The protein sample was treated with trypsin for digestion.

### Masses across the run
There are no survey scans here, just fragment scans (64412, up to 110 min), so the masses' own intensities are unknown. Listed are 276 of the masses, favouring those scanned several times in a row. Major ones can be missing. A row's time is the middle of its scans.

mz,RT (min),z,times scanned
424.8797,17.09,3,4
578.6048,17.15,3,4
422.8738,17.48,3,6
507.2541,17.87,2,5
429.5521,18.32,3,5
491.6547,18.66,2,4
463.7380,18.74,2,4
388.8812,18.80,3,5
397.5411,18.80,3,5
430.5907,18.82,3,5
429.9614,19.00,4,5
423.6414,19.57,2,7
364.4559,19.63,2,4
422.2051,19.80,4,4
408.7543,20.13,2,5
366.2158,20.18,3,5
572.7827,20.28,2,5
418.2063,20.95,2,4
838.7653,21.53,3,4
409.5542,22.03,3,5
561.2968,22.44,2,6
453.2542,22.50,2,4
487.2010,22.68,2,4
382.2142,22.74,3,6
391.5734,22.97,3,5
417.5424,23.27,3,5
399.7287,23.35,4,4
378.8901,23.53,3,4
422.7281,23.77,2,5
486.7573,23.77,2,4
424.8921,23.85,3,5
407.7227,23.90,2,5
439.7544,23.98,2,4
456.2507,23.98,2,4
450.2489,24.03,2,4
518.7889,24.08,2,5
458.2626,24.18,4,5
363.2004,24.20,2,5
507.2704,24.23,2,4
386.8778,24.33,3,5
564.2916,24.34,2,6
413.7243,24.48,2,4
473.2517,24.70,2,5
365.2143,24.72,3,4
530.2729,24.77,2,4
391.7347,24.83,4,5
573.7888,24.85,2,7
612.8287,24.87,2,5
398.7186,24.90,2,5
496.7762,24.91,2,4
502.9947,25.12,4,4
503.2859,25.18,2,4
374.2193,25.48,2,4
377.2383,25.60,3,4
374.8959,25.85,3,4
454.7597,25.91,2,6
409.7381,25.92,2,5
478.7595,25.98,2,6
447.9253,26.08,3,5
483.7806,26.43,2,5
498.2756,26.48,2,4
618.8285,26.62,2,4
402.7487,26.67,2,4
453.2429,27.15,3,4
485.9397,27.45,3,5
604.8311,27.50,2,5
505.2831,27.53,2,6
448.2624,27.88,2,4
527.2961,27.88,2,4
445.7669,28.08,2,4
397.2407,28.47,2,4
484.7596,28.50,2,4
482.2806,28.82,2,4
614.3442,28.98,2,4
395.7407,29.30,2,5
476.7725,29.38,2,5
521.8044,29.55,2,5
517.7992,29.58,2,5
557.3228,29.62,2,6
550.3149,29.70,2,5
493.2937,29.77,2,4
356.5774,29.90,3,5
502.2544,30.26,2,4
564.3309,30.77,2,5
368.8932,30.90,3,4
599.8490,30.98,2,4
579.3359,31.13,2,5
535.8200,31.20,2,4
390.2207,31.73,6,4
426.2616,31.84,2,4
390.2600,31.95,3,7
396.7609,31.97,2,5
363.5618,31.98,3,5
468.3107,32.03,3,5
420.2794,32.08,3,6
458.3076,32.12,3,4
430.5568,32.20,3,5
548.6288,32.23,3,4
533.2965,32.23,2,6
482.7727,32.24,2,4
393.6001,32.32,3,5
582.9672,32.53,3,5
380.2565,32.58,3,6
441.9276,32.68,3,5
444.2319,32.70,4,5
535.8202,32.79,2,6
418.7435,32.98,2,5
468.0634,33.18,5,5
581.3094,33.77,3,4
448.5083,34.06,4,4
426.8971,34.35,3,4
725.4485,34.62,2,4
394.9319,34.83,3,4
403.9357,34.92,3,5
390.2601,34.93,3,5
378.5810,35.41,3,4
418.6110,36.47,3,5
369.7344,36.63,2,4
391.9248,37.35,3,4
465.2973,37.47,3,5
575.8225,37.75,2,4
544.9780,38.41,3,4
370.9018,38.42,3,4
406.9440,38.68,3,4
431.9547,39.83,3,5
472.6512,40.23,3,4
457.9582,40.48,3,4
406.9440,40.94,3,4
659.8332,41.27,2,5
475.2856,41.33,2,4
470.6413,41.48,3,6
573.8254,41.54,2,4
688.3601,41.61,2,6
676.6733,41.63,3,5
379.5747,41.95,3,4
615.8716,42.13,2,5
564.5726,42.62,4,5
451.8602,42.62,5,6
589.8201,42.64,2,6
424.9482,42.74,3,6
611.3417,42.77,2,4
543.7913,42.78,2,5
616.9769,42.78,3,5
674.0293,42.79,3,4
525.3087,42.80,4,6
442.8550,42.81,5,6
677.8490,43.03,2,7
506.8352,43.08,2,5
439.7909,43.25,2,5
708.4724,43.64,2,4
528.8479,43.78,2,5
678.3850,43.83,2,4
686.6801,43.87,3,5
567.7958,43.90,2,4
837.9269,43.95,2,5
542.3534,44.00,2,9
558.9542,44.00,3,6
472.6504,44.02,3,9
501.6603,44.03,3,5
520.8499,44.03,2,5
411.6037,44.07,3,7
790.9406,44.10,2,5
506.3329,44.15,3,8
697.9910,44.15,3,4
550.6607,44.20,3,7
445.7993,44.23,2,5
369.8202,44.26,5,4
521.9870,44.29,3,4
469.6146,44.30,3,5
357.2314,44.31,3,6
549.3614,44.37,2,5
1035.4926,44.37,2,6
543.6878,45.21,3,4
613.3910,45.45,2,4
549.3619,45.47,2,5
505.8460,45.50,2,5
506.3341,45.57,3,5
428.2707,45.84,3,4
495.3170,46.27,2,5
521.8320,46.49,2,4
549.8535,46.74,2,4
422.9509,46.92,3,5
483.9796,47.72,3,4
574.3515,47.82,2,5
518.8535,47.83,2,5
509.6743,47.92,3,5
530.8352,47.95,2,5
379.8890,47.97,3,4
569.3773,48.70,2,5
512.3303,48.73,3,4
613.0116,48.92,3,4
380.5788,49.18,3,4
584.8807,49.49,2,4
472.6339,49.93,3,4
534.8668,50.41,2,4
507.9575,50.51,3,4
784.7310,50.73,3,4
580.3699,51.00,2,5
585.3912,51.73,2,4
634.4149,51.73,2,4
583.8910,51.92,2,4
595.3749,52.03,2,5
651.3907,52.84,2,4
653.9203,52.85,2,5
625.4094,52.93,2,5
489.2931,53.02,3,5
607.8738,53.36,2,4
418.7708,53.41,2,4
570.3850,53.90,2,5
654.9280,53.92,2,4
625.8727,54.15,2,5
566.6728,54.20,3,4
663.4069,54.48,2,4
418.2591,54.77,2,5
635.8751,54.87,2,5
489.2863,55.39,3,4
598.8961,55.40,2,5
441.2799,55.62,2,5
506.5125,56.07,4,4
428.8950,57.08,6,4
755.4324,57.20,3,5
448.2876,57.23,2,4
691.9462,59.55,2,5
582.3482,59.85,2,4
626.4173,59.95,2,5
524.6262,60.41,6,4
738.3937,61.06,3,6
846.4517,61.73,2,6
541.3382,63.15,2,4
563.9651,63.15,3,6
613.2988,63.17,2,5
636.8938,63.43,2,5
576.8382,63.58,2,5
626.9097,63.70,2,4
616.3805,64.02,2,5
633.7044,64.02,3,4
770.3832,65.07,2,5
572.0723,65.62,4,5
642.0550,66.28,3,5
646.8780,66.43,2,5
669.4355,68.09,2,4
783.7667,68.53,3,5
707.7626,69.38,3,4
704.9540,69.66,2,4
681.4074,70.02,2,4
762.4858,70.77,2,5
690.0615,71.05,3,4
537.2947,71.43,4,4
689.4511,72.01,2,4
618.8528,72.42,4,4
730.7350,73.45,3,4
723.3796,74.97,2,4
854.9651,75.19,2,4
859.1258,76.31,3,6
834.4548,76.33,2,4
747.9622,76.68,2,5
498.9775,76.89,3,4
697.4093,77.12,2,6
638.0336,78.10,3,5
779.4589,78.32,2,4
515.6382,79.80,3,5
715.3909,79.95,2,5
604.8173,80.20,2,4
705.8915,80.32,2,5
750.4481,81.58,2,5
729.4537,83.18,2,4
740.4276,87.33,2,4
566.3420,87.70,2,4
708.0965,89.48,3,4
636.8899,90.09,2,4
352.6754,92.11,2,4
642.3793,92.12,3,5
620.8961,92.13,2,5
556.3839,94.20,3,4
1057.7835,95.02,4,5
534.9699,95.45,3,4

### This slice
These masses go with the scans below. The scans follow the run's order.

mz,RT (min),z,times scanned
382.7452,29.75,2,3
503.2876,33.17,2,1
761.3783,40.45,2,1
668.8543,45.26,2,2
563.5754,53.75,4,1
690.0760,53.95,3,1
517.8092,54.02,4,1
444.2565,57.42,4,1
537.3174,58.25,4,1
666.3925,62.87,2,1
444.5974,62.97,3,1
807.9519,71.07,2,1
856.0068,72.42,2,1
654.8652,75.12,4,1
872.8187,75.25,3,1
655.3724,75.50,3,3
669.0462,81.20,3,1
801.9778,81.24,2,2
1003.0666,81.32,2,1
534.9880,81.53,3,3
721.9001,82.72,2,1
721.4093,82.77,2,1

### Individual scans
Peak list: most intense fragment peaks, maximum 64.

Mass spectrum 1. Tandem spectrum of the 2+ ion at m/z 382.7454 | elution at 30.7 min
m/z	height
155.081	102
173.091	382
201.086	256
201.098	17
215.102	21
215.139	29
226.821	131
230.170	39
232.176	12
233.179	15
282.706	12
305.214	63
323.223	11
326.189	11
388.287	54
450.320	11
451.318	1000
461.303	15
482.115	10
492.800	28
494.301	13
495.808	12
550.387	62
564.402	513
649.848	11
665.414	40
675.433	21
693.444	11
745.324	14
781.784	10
Matches: no peptide assigned

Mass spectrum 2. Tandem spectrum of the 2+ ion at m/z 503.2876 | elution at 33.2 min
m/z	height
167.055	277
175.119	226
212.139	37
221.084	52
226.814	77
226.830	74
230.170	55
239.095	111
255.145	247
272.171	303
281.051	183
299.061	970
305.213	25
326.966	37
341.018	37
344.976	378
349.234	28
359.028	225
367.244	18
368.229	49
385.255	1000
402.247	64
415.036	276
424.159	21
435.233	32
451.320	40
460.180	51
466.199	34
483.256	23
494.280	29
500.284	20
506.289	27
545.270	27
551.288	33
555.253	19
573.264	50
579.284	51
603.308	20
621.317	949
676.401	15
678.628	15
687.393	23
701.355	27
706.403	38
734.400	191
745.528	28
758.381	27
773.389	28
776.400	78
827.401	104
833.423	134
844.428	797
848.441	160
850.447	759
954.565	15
Matches:
  (+304.21)-GGSDIPR (fairly confident)
Annotation: 175.12 -> y1, 272.17 -> y2, 385.26 -> y3, 500.28 -> y4, 506.29 -> b3, 621.32 -> b4, 734.40 -> b5, 255.15 -> y2-17, 367.24 -> y3-18, 368.23 -> y3-17, 483.26 -> y4-17, 603.31 -> b4-18, 706.40 -> a5, 494.28 -> precursor-18^2, 305.21 -> cleaved tag

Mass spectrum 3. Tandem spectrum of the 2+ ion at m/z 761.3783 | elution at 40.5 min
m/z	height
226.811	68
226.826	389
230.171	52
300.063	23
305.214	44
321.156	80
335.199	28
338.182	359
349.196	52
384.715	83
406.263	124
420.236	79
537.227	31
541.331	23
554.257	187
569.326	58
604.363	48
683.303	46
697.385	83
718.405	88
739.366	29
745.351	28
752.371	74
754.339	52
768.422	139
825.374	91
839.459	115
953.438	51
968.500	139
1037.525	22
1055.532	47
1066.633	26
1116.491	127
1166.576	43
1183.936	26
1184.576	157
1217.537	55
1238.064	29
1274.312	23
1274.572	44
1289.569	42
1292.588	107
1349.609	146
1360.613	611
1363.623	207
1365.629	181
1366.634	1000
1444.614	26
Matches:
  (+304.21)-TYQAAESEYR (confident)
Annotation: 338.18 -> y2, 554.26 -> y4, 683.30 -> y5, 754.34 -> y6, 825.37 -> y7, 953.44 -> y8, 1116.49 -> y9, 406.26 -> b1, 569.33 -> b2, 697.39 -> b3, 768.42 -> b4, 839.46 -> b5, 968.50 -> b6, 1055.53 -> b7, 1184.58 -> b8, 321.16 -> y2-17, 537.23 -> y4-17, 1037.53 -> b7-18, 1166.58 -> b8-18, 541.33 -> a2, 752.37 -> precursor-18^2, 305.21 -> cleaved tag

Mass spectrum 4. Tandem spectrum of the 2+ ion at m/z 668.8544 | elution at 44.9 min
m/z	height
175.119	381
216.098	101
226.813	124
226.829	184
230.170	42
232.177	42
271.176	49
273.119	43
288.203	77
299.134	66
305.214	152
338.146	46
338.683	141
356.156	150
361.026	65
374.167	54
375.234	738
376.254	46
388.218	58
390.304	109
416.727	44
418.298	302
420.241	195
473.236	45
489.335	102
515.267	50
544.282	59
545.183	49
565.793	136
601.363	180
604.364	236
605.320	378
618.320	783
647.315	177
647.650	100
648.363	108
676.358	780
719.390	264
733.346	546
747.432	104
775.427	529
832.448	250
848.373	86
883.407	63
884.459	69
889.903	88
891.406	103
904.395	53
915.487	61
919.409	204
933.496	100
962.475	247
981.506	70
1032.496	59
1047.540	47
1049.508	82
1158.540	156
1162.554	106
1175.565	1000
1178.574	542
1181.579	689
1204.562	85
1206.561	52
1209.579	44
Matches:
  (+304.21)-IADDQN(+0.98)SLR (confident)
Annotation: 175.12 -> y1, 288.20 -> y2, 375.23 -> y3, 618.32 -> y5, 733.35 -> y6, 848.37 -> y7, 919.41 -> y8, 418.30 -> b1, 489.34 -> b2, 604.36 -> b3, 719.39 -> b4, 962.48 -> b6, 1049.51 -> b7, 271.18 -> y2-17, 473.24 -> y4-17, 390.30 -> a1, 305.21 -> cleaved tag

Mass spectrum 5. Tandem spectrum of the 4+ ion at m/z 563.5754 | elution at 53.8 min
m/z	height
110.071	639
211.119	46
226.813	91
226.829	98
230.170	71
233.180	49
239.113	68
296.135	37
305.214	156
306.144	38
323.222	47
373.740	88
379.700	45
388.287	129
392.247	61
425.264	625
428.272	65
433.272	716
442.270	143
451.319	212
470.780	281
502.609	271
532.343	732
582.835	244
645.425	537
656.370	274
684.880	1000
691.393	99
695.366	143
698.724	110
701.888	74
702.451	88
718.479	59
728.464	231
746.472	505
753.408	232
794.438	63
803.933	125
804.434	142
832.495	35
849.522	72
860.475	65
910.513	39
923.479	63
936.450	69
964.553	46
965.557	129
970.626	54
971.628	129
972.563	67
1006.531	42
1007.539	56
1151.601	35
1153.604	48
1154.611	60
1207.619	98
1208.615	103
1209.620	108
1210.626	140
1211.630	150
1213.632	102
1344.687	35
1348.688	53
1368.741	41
Matches:
  (+304.21)-QVLTHGFTVDGQGRK(+304.21) (confident)
Annotation: 451.32 -> y1, 849.52 -> y5, 425.26 -> y5^2, 964.55 -> y6, 582.84 -> y8^2, 656.37 -> y9^2, 1368.74 -> y10, 684.88 -> y10^2, 753.41 -> y11^2, 502.61 -> y11^3, 803.93 -> y12^2, 860.48 -> y13^2, 433.27 -> b1, 532.34 -> b2, 645.43 -> b3, 746.47 -> b4, 442.27 -> b5^2, 470.78 -> b6^2, 701.89 -> b10^2, 832.50 -> y5-17, 728.46 -> b4-18, 718.48 -> a4, 211.12 -> internal-TH-28, 239.11 -> internal-TH, 296.14 -> internal-THG, 306.14 -> internal-GFT, 110.07 -> imm(H), 305.21 -> cleaved tag, 804.43 -> y12^2 M+1

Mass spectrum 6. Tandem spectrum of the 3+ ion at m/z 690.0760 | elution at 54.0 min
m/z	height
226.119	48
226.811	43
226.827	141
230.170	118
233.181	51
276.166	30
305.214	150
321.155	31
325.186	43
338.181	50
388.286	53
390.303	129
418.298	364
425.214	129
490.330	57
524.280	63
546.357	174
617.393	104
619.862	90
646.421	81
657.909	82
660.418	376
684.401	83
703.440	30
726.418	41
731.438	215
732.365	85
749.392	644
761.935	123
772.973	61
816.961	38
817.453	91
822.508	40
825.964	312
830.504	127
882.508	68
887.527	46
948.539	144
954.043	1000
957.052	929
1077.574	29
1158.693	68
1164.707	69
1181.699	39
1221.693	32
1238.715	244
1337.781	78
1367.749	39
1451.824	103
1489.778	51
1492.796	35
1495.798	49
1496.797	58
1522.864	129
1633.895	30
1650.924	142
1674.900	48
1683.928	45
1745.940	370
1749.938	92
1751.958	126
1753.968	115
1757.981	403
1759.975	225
Matches:
  (+304.21)-IQANVGK(+304.21)PQVSYR (confident)
Annotation: 338.18 -> y2, 425.21 -> y3, 524.28 -> y4, 749.39 -> y6, 1181.70 -> y7, 1238.72 -> y8, 619.86 -> y8^2, 1337.78 -> y9, 1451.82 -> y10, 726.42 -> y10^2, 1522.86 -> y11, 761.94 -> y11^2, 1650.92 -> y12, 825.96 -> y12^2, 418.30 -> b1, 546.36 -> b2, 617.39 -> b3, 731.44 -> b4, 830.50 -> b5, 887.53 -> b6, 660.42 -> b7^2, 772.97 -> b9^2, 822.51 -> b10^2, 321.16 -> y2-17, 732.37 -> y6-17, 1221.69 -> y8-17, 1633.90 -> y12-17, 816.96 -> y12-18^2, 817.45 -> y12-17^2, 390.30 -> a1, 703.44 -> a4, 684.40 -> precursor-17^3, 226.12 -> internal-PQ, 325.19 -> internal-PQV, 490.33 -> internal-GK(+304.21), 305.21 -> cleaved tag

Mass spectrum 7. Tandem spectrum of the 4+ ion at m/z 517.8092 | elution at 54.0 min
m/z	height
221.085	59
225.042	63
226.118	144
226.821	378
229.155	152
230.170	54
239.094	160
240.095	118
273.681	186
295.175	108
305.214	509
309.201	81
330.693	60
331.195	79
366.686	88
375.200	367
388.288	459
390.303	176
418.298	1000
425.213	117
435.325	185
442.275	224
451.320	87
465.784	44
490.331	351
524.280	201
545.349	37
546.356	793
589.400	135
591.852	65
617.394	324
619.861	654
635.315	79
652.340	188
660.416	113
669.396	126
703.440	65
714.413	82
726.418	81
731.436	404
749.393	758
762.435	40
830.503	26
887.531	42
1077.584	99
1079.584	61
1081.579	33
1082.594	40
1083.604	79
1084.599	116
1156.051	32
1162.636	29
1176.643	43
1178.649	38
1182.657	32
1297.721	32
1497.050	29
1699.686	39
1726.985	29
The same neutral mass as scan 6, in a different charge state and at about the same time. Shared peaks include scan 6's b5, b6, b7^2, y3, y4, y6, y8^2 and y10^2.
Matches:
  (+304.21)-IQANVGK(+304.21)PQVSYR (confident)
Annotation: 425.21 -> y3, 524.28 -> y4, 652.34 -> y5, 749.39 -> y6, 375.20 -> y6^2, 619.86 -> y8^2, 669.40 -> y9^2, 726.42 -> y10^2, 418.30 -> b1, 546.36 -> b2, 617.39 -> b3, 731.44 -> b4, 830.50 -> b5, 887.53 -> b6, 660.42 -> b7^2, 635.32 -> y5-17, 366.69 -> y6-17^2, 714.41 -> b4-17, 390.30 -> a1, 589.40 -> a3, 703.44 -> a4, 226.12 -> internal-PQ, 490.33 -> internal-GK(+304.21), 305.21 -> cleaved tag

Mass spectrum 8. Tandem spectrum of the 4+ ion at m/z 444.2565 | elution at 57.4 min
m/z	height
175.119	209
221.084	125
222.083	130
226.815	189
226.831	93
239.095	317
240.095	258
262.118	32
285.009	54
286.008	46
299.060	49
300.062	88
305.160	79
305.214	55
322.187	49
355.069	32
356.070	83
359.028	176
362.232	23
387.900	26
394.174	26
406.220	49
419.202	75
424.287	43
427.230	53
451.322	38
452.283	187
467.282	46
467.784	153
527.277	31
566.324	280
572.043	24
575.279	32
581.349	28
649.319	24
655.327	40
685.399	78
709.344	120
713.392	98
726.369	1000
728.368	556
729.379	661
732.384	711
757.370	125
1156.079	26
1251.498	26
Matches: unknown

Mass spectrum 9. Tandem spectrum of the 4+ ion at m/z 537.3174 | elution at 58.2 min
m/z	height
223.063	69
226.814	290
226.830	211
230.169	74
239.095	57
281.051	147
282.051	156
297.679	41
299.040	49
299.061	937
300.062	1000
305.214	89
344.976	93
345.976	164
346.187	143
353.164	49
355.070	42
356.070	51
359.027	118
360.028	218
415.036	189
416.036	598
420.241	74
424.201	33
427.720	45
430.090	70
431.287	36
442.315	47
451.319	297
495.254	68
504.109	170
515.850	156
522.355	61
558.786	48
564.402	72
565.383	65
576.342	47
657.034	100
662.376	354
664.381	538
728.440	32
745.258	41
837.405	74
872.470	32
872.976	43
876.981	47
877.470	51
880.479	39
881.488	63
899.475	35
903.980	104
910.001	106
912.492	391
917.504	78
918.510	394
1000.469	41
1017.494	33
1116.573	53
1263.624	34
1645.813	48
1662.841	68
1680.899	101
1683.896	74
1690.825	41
Matches:
  (+304.21)-DRDYYVFK(+304.21)K(+304.21) (fairly confident)
Annotation: 451.32 -> y1, 442.32 -> y2^2, 515.85 -> y3^2, 565.38 -> y4^2, 728.44 -> y6^2, 420.24 -> b1, 576.34 -> b2, 346.19 -> b3^2, 427.72 -> b4^2, 1017.49 -> b5, 1116.57 -> b6, 558.79 -> b6^2, 1263.62 -> b7, 837.41 -> b4-17, 1000.47 -> b5-17, 305.21 -> cleaved tag

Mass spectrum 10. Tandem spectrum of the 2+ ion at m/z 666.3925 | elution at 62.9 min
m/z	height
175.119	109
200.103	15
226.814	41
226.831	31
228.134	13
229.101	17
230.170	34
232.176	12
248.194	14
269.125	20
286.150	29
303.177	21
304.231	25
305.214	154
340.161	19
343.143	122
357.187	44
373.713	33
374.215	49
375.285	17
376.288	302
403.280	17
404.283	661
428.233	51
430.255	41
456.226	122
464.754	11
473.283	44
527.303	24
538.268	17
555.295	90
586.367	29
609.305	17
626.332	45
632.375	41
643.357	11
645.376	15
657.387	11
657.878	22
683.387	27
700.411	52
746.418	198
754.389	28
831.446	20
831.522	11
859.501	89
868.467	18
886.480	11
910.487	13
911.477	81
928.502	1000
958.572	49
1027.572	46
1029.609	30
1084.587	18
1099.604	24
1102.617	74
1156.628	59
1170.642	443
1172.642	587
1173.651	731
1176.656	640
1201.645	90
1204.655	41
Matches:
  (+304.21)-VPMNIVAQR (confident)
Annotation: 175.12 -> y1, 303.18 -> y2, 374.22 -> y3, 473.28 -> y4, 586.37 -> y5, 700.41 -> y6, 831.45 -> y7, 928.50 -> y8, 464.75 -> y8^2, 404.28 -> b1, 632.38 -> b3, 746.42 -> b4, 859.50 -> b5, 958.57 -> b6, 1029.61 -> b7, 286.15 -> y2-17, 357.19 -> y3-17, 683.39 -> y6-17, 911.48 -> y8-17, 376.29 -> a1, 657.39 -> precursor-18^2, 657.88 -> precursor-17^2, 200.10 -> internal-AQ, 228.13 -> internal-NI, 229.10 -> internal-PM, 343.14 -> internal-PMN, 456.23 -> internal-PMNI, 555.30 -> internal-PMNIV, 626.33 -> internal-PMNIVA, 305.21 -> cleaved tag

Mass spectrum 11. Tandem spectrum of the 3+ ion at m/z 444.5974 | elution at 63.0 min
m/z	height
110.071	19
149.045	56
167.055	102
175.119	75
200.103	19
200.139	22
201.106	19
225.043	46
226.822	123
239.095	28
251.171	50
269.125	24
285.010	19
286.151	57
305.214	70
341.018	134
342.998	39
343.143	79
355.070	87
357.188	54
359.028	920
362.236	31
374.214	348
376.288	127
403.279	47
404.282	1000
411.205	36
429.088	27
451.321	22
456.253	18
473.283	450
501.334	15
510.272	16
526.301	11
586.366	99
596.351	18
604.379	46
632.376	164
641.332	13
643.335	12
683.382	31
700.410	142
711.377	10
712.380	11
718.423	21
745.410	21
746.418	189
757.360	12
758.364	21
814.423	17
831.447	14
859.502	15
The same neutral mass as scan 10, at another charge and at about the same time. The peaks in common include that scan's b4, b5, y1, y3, y4, y5, y6 and y7.
Matches:
  (+304.21)-VPMNIVAQR (confident)
Annotation: 175.12 -> y1, 374.21 -> y3, 473.28 -> y4, 586.37 -> y5, 700.41 -> y6, 831.45 -> y7, 404.28 -> b1, 501.33 -> b2, 632.38 -> b3, 746.42 -> b4, 859.50 -> b5, 286.15 -> y2-17, 357.19 -> y3-17, 456.25 -> y4-17, 683.38 -> y6-17, 814.42 -> y7-17, 376.29 -> a1, 604.38 -> a3, 718.42 -> a4, 200.10 -> internal-AQ, 343.14 -> internal-PMN, 305.21 -> cleaved tag

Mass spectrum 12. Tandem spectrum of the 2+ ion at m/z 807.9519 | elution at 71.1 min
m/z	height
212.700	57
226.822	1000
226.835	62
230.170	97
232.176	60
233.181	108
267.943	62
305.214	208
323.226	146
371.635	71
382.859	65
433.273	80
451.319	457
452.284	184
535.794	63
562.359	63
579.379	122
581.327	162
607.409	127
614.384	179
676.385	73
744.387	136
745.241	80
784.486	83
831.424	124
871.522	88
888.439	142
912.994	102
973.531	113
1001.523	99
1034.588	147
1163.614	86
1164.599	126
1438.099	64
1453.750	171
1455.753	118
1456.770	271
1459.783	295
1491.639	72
Matches:
  (+304.21)-FEYSGLYK(+304.21) (confident)
Annotation: 451.32 -> y1, 614.38 -> y2, 784.49 -> y4, 871.52 -> y5, 1034.59 -> y6, 1163.61 -> y7, 452.28 -> b1, 581.33 -> b2, 744.39 -> b3, 831.42 -> b4, 888.44 -> b5, 1001.52 -> b6, 1164.60 -> b7, 973.53 -> a6, 305.21 -> cleaved tag

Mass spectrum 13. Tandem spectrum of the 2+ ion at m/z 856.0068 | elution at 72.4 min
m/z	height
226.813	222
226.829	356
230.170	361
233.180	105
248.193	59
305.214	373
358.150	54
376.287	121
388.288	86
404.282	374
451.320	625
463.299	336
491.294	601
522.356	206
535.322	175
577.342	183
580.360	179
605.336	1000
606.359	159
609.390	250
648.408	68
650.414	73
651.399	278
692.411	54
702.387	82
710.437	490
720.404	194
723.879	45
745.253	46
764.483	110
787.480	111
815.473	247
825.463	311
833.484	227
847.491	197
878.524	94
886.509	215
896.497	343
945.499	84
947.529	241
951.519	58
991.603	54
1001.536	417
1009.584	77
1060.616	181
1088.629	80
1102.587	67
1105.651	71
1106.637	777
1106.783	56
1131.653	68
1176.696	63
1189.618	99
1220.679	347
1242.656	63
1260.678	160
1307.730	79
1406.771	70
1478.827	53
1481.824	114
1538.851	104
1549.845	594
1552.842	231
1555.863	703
Matches:
  (+304.21)-VMANLNIAEK(+304.21) (confident)
Annotation: 451.32 -> y1, 580.36 -> y2, 651.40 -> y3, 764.48 -> y4, 878.52 -> y5, 991.60 -> y6, 1105.65 -> y7, 1176.70 -> y8, 1307.73 -> y9, 404.28 -> b1, 535.32 -> b2, 606.36 -> b3, 720.40 -> b4, 833.48 -> b5, 947.53 -> b6, 1060.62 -> b7, 1131.65 -> b8, 1088.63 -> y7-17, 702.39 -> b4-18, 815.47 -> b5-18, 376.29 -> a1, 692.41 -> a4, 847.49 -> precursor-17^2, 305.21 -> cleaved tag
Looks chimeric with: (+304.21)-WNPLADTSAK(+304.21) [z=2] - 522.36 -> y2, 605.34 -> b2, 609.39 -> y3, 710.44 -> y4, 825.46 -> y5, 886.51 -> b5, 896.50 -> y6, 1001.54 -> b6, 1009.58 -> y7, 1102.59 -> b7, 1106.64 -> y8, 1189.62 -> b8, 1220.68 -> y9

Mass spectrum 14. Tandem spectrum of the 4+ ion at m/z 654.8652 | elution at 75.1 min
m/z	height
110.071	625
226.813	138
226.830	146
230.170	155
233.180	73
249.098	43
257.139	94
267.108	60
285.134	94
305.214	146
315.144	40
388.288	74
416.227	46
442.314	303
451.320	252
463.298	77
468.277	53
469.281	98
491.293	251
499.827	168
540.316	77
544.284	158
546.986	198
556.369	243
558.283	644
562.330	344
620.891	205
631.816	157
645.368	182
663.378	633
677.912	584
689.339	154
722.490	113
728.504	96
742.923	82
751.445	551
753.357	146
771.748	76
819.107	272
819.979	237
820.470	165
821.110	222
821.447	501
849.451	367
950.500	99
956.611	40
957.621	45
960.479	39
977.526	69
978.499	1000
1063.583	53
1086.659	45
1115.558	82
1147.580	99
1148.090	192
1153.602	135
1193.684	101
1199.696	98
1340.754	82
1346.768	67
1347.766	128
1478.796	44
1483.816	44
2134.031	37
Matches:
  (+304.21)-WATWEHFNELDK(+304.21)K(+304.21) (confident)
Annotation: 451.32 -> y1, 442.31 -> y2^2, 499.83 -> y3^2, 556.37 -> y4^2, 620.89 -> y5^2, 677.91 -> y6^2, 751.45 -> y7^2, 819.98 -> y8^2, 546.99 -> y8^3, 1063.58 -> y12^2, 491.29 -> b1, 562.33 -> b2, 663.38 -> b3, 849.45 -> b4, 978.50 -> b5, 1115.56 -> b6, 558.28 -> b6^2, 631.82 -> b7^2, 753.36 -> b9^2, 645.37 -> b3-18, 960.48 -> b5-18, 463.30 -> a1, 950.50 -> a5, 249.10 -> internal-EH-18, 257.14 -> internal-HF-28, 267.11 -> internal-EH, 285.13 -> internal-HF, 110.07 -> imm(H), 305.21 -> cleaved tag

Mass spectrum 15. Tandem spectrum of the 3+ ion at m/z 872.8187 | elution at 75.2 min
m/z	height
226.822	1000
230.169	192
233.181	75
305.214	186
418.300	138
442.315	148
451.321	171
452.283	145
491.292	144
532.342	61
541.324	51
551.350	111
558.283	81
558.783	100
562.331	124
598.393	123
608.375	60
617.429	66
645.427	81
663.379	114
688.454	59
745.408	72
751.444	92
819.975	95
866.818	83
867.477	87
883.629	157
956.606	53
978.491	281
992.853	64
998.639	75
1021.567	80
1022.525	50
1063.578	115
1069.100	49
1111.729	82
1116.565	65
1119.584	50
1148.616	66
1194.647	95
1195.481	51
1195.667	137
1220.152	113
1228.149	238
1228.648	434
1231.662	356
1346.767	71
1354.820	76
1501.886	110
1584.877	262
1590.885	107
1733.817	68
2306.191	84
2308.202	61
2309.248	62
Same neutral mass as scan 14, at another charge and at about the same time. The peaks in common include that scan's b3, b5, b6^2, y1, y2^2, y7^2, y8^2 and y12^2.
Matches:
  (+304.21)-WATWEHFNELDK(+304.21)K(+304.21) (confident)
Annotation: 451.32 -> y1, 883.63 -> y2, 442.32 -> y2^2, 998.64 -> y3, 1111.73 -> y4, 1354.82 -> y6, 1501.89 -> y7, 751.44 -> y7^2, 819.98 -> y8^2, 1063.58 -> y12^2, 491.29 -> b1, 562.33 -> b2, 663.38 -> b3, 978.49 -> b5, 558.28 -> b6^2, 1733.82 -> b11, 866.82 -> precursor-18^3, 305.21 -> cleaved tag, 558.78 -> b6^2 M+1

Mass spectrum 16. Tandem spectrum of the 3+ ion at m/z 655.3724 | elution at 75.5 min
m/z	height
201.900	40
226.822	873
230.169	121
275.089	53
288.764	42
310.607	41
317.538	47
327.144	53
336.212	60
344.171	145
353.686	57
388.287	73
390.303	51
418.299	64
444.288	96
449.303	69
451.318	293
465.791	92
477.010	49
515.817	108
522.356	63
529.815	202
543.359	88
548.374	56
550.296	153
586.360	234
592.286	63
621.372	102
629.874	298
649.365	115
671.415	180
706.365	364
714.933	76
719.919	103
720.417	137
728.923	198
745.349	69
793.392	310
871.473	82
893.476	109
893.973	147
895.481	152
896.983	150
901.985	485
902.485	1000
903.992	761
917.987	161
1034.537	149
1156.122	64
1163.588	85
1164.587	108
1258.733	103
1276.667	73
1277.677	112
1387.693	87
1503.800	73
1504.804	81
Matches:
  (+304.21)-RVQIEQLSPTFWR (confident)
Annotation: 706.37 -> y5, 353.69 -> y5^2, 793.39 -> y6, 1034.54 -> y8, 1163.59 -> y9, 1276.67 -> y10, 1503.80 -> y12, 465.79 -> b5^2, 529.82 -> b6^2, 586.36 -> b7^2, 1258.73 -> b8, 629.87 -> b8^2, 728.92 -> b10^2, 344.17 -> y2-17, 592.29 -> y4-17, 1387.69 -> y11-17, 543.36 -> b2-17, 671.42 -> b3-17, 336.21 -> b3-17^2, 621.37 -> b8-17^2, 719.92 -> b10-18^2, 720.42 -> b10-17^2, 649.37 -> precursor-18^3, 1164.59 -> y9 M+1, 1277.68 -> y10 M+1, 1504.80 -> y12 M+1

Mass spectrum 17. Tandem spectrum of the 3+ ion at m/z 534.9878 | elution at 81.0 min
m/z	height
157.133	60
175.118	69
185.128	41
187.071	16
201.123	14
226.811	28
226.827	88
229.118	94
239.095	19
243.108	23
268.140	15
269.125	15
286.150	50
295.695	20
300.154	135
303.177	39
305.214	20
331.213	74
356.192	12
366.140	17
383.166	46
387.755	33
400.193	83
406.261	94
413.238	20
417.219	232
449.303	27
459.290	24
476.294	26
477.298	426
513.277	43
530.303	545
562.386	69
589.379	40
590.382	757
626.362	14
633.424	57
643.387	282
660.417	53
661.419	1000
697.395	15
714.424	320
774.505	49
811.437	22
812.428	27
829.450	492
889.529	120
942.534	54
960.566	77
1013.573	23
Matches:
  (+304.21)-TALAIDAIINQR (confident)
Annotation: 175.12 -> y1, 303.18 -> y2, 417.22 -> y3, 530.30 -> y4, 643.39 -> y5, 714.42 -> y6, 829.45 -> y7, 942.53 -> y8, 1013.57 -> y9, 406.26 -> b1, 477.30 -> b2, 590.38 -> b3, 661.42 -> b4, 774.51 -> b5, 889.53 -> b6, 960.57 -> b7, 286.15 -> y2-17, 400.19 -> y3-17, 513.28 -> y4-17, 626.36 -> y5-17, 697.40 -> y6-17, 811.44 -> y7-18, 812.43 -> y7-17, 459.29 -> b2-18, 449.30 -> a2, 562.39 -> a3, 633.42 -> a4, 157.13 -> internal-AL-28, 185.13 -> internal-AL, 187.07 -> internal-DA, 201.12 -> internal-ID-28, 229.12 -> internal-ID, 243.11 -> internal-NQ, 300.15 -> internal-AID, 356.19 -> internal-INQ, 413.24 -> internal-LAID, 305.21 -> cleaved tag

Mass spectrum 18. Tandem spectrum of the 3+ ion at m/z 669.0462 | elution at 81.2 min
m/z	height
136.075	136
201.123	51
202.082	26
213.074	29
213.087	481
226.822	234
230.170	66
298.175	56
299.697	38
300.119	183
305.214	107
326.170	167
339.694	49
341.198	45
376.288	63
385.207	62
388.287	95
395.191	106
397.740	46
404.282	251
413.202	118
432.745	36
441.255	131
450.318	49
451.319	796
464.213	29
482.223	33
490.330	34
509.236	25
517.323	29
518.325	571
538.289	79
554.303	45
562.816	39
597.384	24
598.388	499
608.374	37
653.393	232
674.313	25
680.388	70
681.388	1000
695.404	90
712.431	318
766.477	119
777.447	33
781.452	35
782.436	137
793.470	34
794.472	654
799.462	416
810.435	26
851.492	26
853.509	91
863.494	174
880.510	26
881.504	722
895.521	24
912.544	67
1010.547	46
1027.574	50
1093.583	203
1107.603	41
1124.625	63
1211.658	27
Matches:
  (+304.21)-VNYLSPDLSNFK(+304.21) (confident)
Annotation: 451.32 -> y1, 598.39 -> y2, 299.70 -> y2^2, 712.43 -> y3, 799.46 -> y4, 912.54 -> y5, 1027.57 -> y6, 1124.63 -> y7, 562.82 -> y7^2, 1211.66 -> y8, 404.28 -> b1, 518.33 -> b2, 681.39 -> b3, 794.47 -> b4, 881.50 -> b5, 1093.58 -> b7, 695.40 -> y3-17, 781.45 -> y4-18, 782.44 -> y4-17, 895.52 -> y5-17, 1010.55 -> y6-17, 1107.60 -> y7-17, 554.30 -> y7-17^2, 777.45 -> b4-17, 863.49 -> b5-18, 376.29 -> a1, 490.33 -> a2, 653.39 -> a3, 766.48 -> a4, 853.51 -> a5, 201.12 -> internal-LS, 202.08 -> internal-SN, 213.09 -> internal-PD, 298.18 -> internal-LSP, 300.12 -> internal-SPD, 326.17 -> internal-PDL, 413.20 -> internal-LSPD, 674.31 -> internal-PDLSNF, 136.08 -> imm(Y), 305.21 -> cleaved tag

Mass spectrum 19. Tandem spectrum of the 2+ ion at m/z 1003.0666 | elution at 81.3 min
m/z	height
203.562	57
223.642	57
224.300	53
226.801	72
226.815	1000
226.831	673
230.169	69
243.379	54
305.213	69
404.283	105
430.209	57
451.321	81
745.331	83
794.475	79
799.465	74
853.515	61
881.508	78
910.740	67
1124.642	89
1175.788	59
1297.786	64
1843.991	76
Same neutral mass as scan 18, in a different charge state and at about the same time. Shared peaks include that scan's b1, b4, b5, y1 and y4.
Matches:
  (+304.21)-VNYLSPDLSNFK(+304.21) (fairly confident)
Annotation: 451.32 -> y1, 799.47 -> y4, 404.28 -> b1, 794.48 -> b4, 881.51 -> b5, 853.52 -> a5, 305.21 -> cleaved tag

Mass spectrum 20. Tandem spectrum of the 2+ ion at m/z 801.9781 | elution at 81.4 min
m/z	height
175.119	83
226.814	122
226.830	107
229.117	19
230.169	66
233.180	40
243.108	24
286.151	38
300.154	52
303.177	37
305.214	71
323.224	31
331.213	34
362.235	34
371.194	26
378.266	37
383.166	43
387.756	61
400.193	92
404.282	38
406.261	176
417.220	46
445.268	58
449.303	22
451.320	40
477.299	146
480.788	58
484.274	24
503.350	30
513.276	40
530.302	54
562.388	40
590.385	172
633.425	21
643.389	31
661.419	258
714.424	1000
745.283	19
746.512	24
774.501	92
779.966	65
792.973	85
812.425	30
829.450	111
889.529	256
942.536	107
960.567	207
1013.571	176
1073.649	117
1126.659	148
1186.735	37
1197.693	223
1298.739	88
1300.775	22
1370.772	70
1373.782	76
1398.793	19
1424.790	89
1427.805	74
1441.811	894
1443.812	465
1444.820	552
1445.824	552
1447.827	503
The same neutral mass as scan 17, in a different charge state and at about the same time. Shared peaks include scan 17's y2, y3, y4, y5, y6, y7, y8 and y9.
Matches:
  (+304.21)-TALAIDAIINQR (confident)
Annotation: 175.12 -> y1, 303.18 -> y2, 417.22 -> y3, 530.30 -> y4, 643.39 -> y5, 714.42 -> y6, 829.45 -> y7, 942.54 -> y8, 1013.57 -> y9, 1126.66 -> y10, 1197.69 -> y11, 406.26 -> b1, 477.30 -> b2, 590.39 -> b3, 661.42 -> b4, 774.50 -> b5, 889.53 -> b6, 960.57 -> b7, 1073.65 -> b8, 1186.74 -> b9, 1300.78 -> b10, 286.15 -> y2-17, 400.19 -> y3-17, 513.28 -> y4-17, 812.43 -> y7-17, 378.27 -> a1, 449.30 -> a2, 562.39 -> a3, 633.43 -> a4, 746.51 -> a5, 792.97 -> precursor-18^2, 229.12 -> internal-ID, 243.11 -> internal-NQ, 300.15 -> internal-AID, 371.19 -> internal-AIDA, 305.21 -> cleaved tag

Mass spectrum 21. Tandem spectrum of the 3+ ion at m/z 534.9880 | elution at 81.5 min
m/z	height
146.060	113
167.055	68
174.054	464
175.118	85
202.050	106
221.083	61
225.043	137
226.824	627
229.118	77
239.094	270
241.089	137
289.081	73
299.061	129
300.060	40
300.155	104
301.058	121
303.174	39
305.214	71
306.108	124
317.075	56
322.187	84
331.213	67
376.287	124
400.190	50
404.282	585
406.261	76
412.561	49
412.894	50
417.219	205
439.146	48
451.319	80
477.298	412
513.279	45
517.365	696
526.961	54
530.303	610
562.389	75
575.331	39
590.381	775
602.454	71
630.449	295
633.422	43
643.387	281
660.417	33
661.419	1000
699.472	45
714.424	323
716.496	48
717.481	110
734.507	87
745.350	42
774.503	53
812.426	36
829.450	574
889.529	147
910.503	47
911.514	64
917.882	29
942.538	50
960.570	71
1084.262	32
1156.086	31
The same neutral mass as scan 20, at another charge and at about the same time. Shared peaks include that scan's y1, y2, y3, y4, y5, y6, y7 and y8.
Matches:
  (+304.21)-TALAIDAIINQR (confident)
Annotation: 175.12 -> y1, 303.17 -> y2, 417.22 -> y3, 530.30 -> y4, 643.39 -> y5, 714.42 -> y6, 829.45 -> y7, 942.54 -> y8, 406.26 -> b1, 477.30 -> b2, 590.38 -> b3, 661.42 -> b4, 774.50 -> b5, 889.53 -> b6, 960.57 -> b7, 400.19 -> y3-17, 513.28 -> y4-17, 812.43 -> y7-17, 562.39 -> a3, 633.42 -> a4, 229.12 -> internal-ID, 300.16 -> internal-AID, 305.21 -> cleaved tag

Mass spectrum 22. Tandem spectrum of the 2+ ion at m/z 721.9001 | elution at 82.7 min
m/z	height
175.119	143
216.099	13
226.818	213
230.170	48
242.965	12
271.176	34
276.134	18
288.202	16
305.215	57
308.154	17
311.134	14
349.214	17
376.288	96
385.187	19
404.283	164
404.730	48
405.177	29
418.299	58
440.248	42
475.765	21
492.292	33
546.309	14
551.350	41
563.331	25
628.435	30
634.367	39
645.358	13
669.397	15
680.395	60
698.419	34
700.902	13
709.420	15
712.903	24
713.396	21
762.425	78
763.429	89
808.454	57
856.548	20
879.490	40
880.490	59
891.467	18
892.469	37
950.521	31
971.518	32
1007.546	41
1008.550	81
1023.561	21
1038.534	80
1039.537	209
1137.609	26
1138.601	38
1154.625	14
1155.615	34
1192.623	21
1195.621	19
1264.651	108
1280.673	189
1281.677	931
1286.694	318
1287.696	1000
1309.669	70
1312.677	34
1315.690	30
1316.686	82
Matches:
  (+304.21)-VFEQAAGFLR isolated at M+1 (fairly confident)
Annotation: 175.12 -> y1, 288.20 -> y2, 492.29 -> y4, 563.33 -> y5, 634.37 -> y6, 762.43 -> y7, 891.47 -> y8, 1038.53 -> y9, 404.28 -> b1, 551.35 -> b2, 680.40 -> b3, 808.45 -> b4, 879.49 -> b5, 950.52 -> b6, 1007.55 -> b7, 1154.63 -> b8, 271.18 -> y2-17, 546.31 -> y5-17, 376.29 -> a1, 276.13 -> internal-AGF, 405.18 -> internal-FEQ, 305.22 -> cleaved tag, 763.43 -> y7 M+1, 880.49 -> b5 M+1, 892.47 -> y8 M+1, 1008.55 -> b7 M+1, 1039.54 -> y9 M+1

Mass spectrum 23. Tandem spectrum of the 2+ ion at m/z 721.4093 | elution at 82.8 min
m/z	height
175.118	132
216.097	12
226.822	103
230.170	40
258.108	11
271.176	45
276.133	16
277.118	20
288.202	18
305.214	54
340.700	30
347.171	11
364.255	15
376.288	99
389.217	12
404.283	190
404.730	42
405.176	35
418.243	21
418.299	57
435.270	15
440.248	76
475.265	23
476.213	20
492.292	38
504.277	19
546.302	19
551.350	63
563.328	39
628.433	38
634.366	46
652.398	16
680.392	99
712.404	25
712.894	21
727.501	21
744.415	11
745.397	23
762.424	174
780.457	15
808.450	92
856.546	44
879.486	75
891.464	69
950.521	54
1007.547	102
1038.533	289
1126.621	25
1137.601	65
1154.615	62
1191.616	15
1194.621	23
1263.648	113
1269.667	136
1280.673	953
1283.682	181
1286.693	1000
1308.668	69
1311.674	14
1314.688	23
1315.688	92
Matches:
  (+304.21)-VFEQAAGFLR (confident)
Annotation: 175.12 -> y1, 288.20 -> y2, 435.27 -> y3, 492.29 -> y4, 563.33 -> y5, 634.37 -> y6, 762.42 -> y7, 891.46 -> y8, 1038.53 -> y9, 404.28 -> b1, 551.35 -> b2, 680.39 -> b3, 808.45 -> b4, 879.49 -> b5, 950.52 -> b6, 1007.55 -> b7, 1154.62 -> b8, 271.18 -> y2-17, 418.24 -> y3-17, 475.27 -> y4-17, 546.30 -> y5-17, 745.40 -> y7-17, 376.29 -> a1, 652.40 -> a3, 780.46 -> a4, 1126.62 -> a8, 712.40 -> precursor-18^2, 712.89 -> precursor-17^2, 276.13 -> internal-AGF, 347.17 -> internal-AAGF, 389.22 -> internal-AGFL, 405.18 -> internal-FEQ, 476.21 -> internal-FEQA, 305.21 -> cleaved tag

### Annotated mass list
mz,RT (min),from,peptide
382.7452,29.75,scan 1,unknown
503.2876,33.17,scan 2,(+304.21)-GGSDIPR
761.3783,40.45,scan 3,(+304.21)-TYQAAESEYR
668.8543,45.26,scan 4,(+304.21)-IADDQN(+0.98)SLR
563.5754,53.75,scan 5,(+304.21)-QVLTHGFTVDGQGRK(+304.21)
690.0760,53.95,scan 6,(+304.21)-IQANVGK(+304.21)PQVSYR
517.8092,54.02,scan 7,(+304.21)-IQANVGK(+304.21)PQVSYR
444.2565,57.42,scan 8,unknown
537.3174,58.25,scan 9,(+304.21)-DRDYYVFK(+304.21)K(+304.21)
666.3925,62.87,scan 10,(+304.21)-VPMNIVAQR
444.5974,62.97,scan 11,(+304.21)-VPMNIVAQR
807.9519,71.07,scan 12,(+304.21)-FEYSGLYK(+304.21)
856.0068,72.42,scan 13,(+304.21)-VMANLNIAEK(+304.21)
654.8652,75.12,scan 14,(+304.21)-WATWEHFNELDK(+304.21)K(+304.21)
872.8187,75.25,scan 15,(+304.21)-WATWEHFNELDK(+304.21)K(+304.21)
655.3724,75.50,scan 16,(+304.21)-RVQIEQLSPTFWR
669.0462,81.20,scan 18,(+304.21)-VNYLSPDLSNFK(+304.21)
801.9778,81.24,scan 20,(+304.21)-TALAIDAIINQR
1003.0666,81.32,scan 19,(+304.21)-VNYLSPDLSNFK(+304.21)
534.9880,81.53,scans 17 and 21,(+304.21)-TALAIDAIINQR
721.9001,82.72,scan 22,(+304.21)-VFEQAAGFLR isolated at M+1
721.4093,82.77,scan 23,(+304.21)-VFEQAAGFLR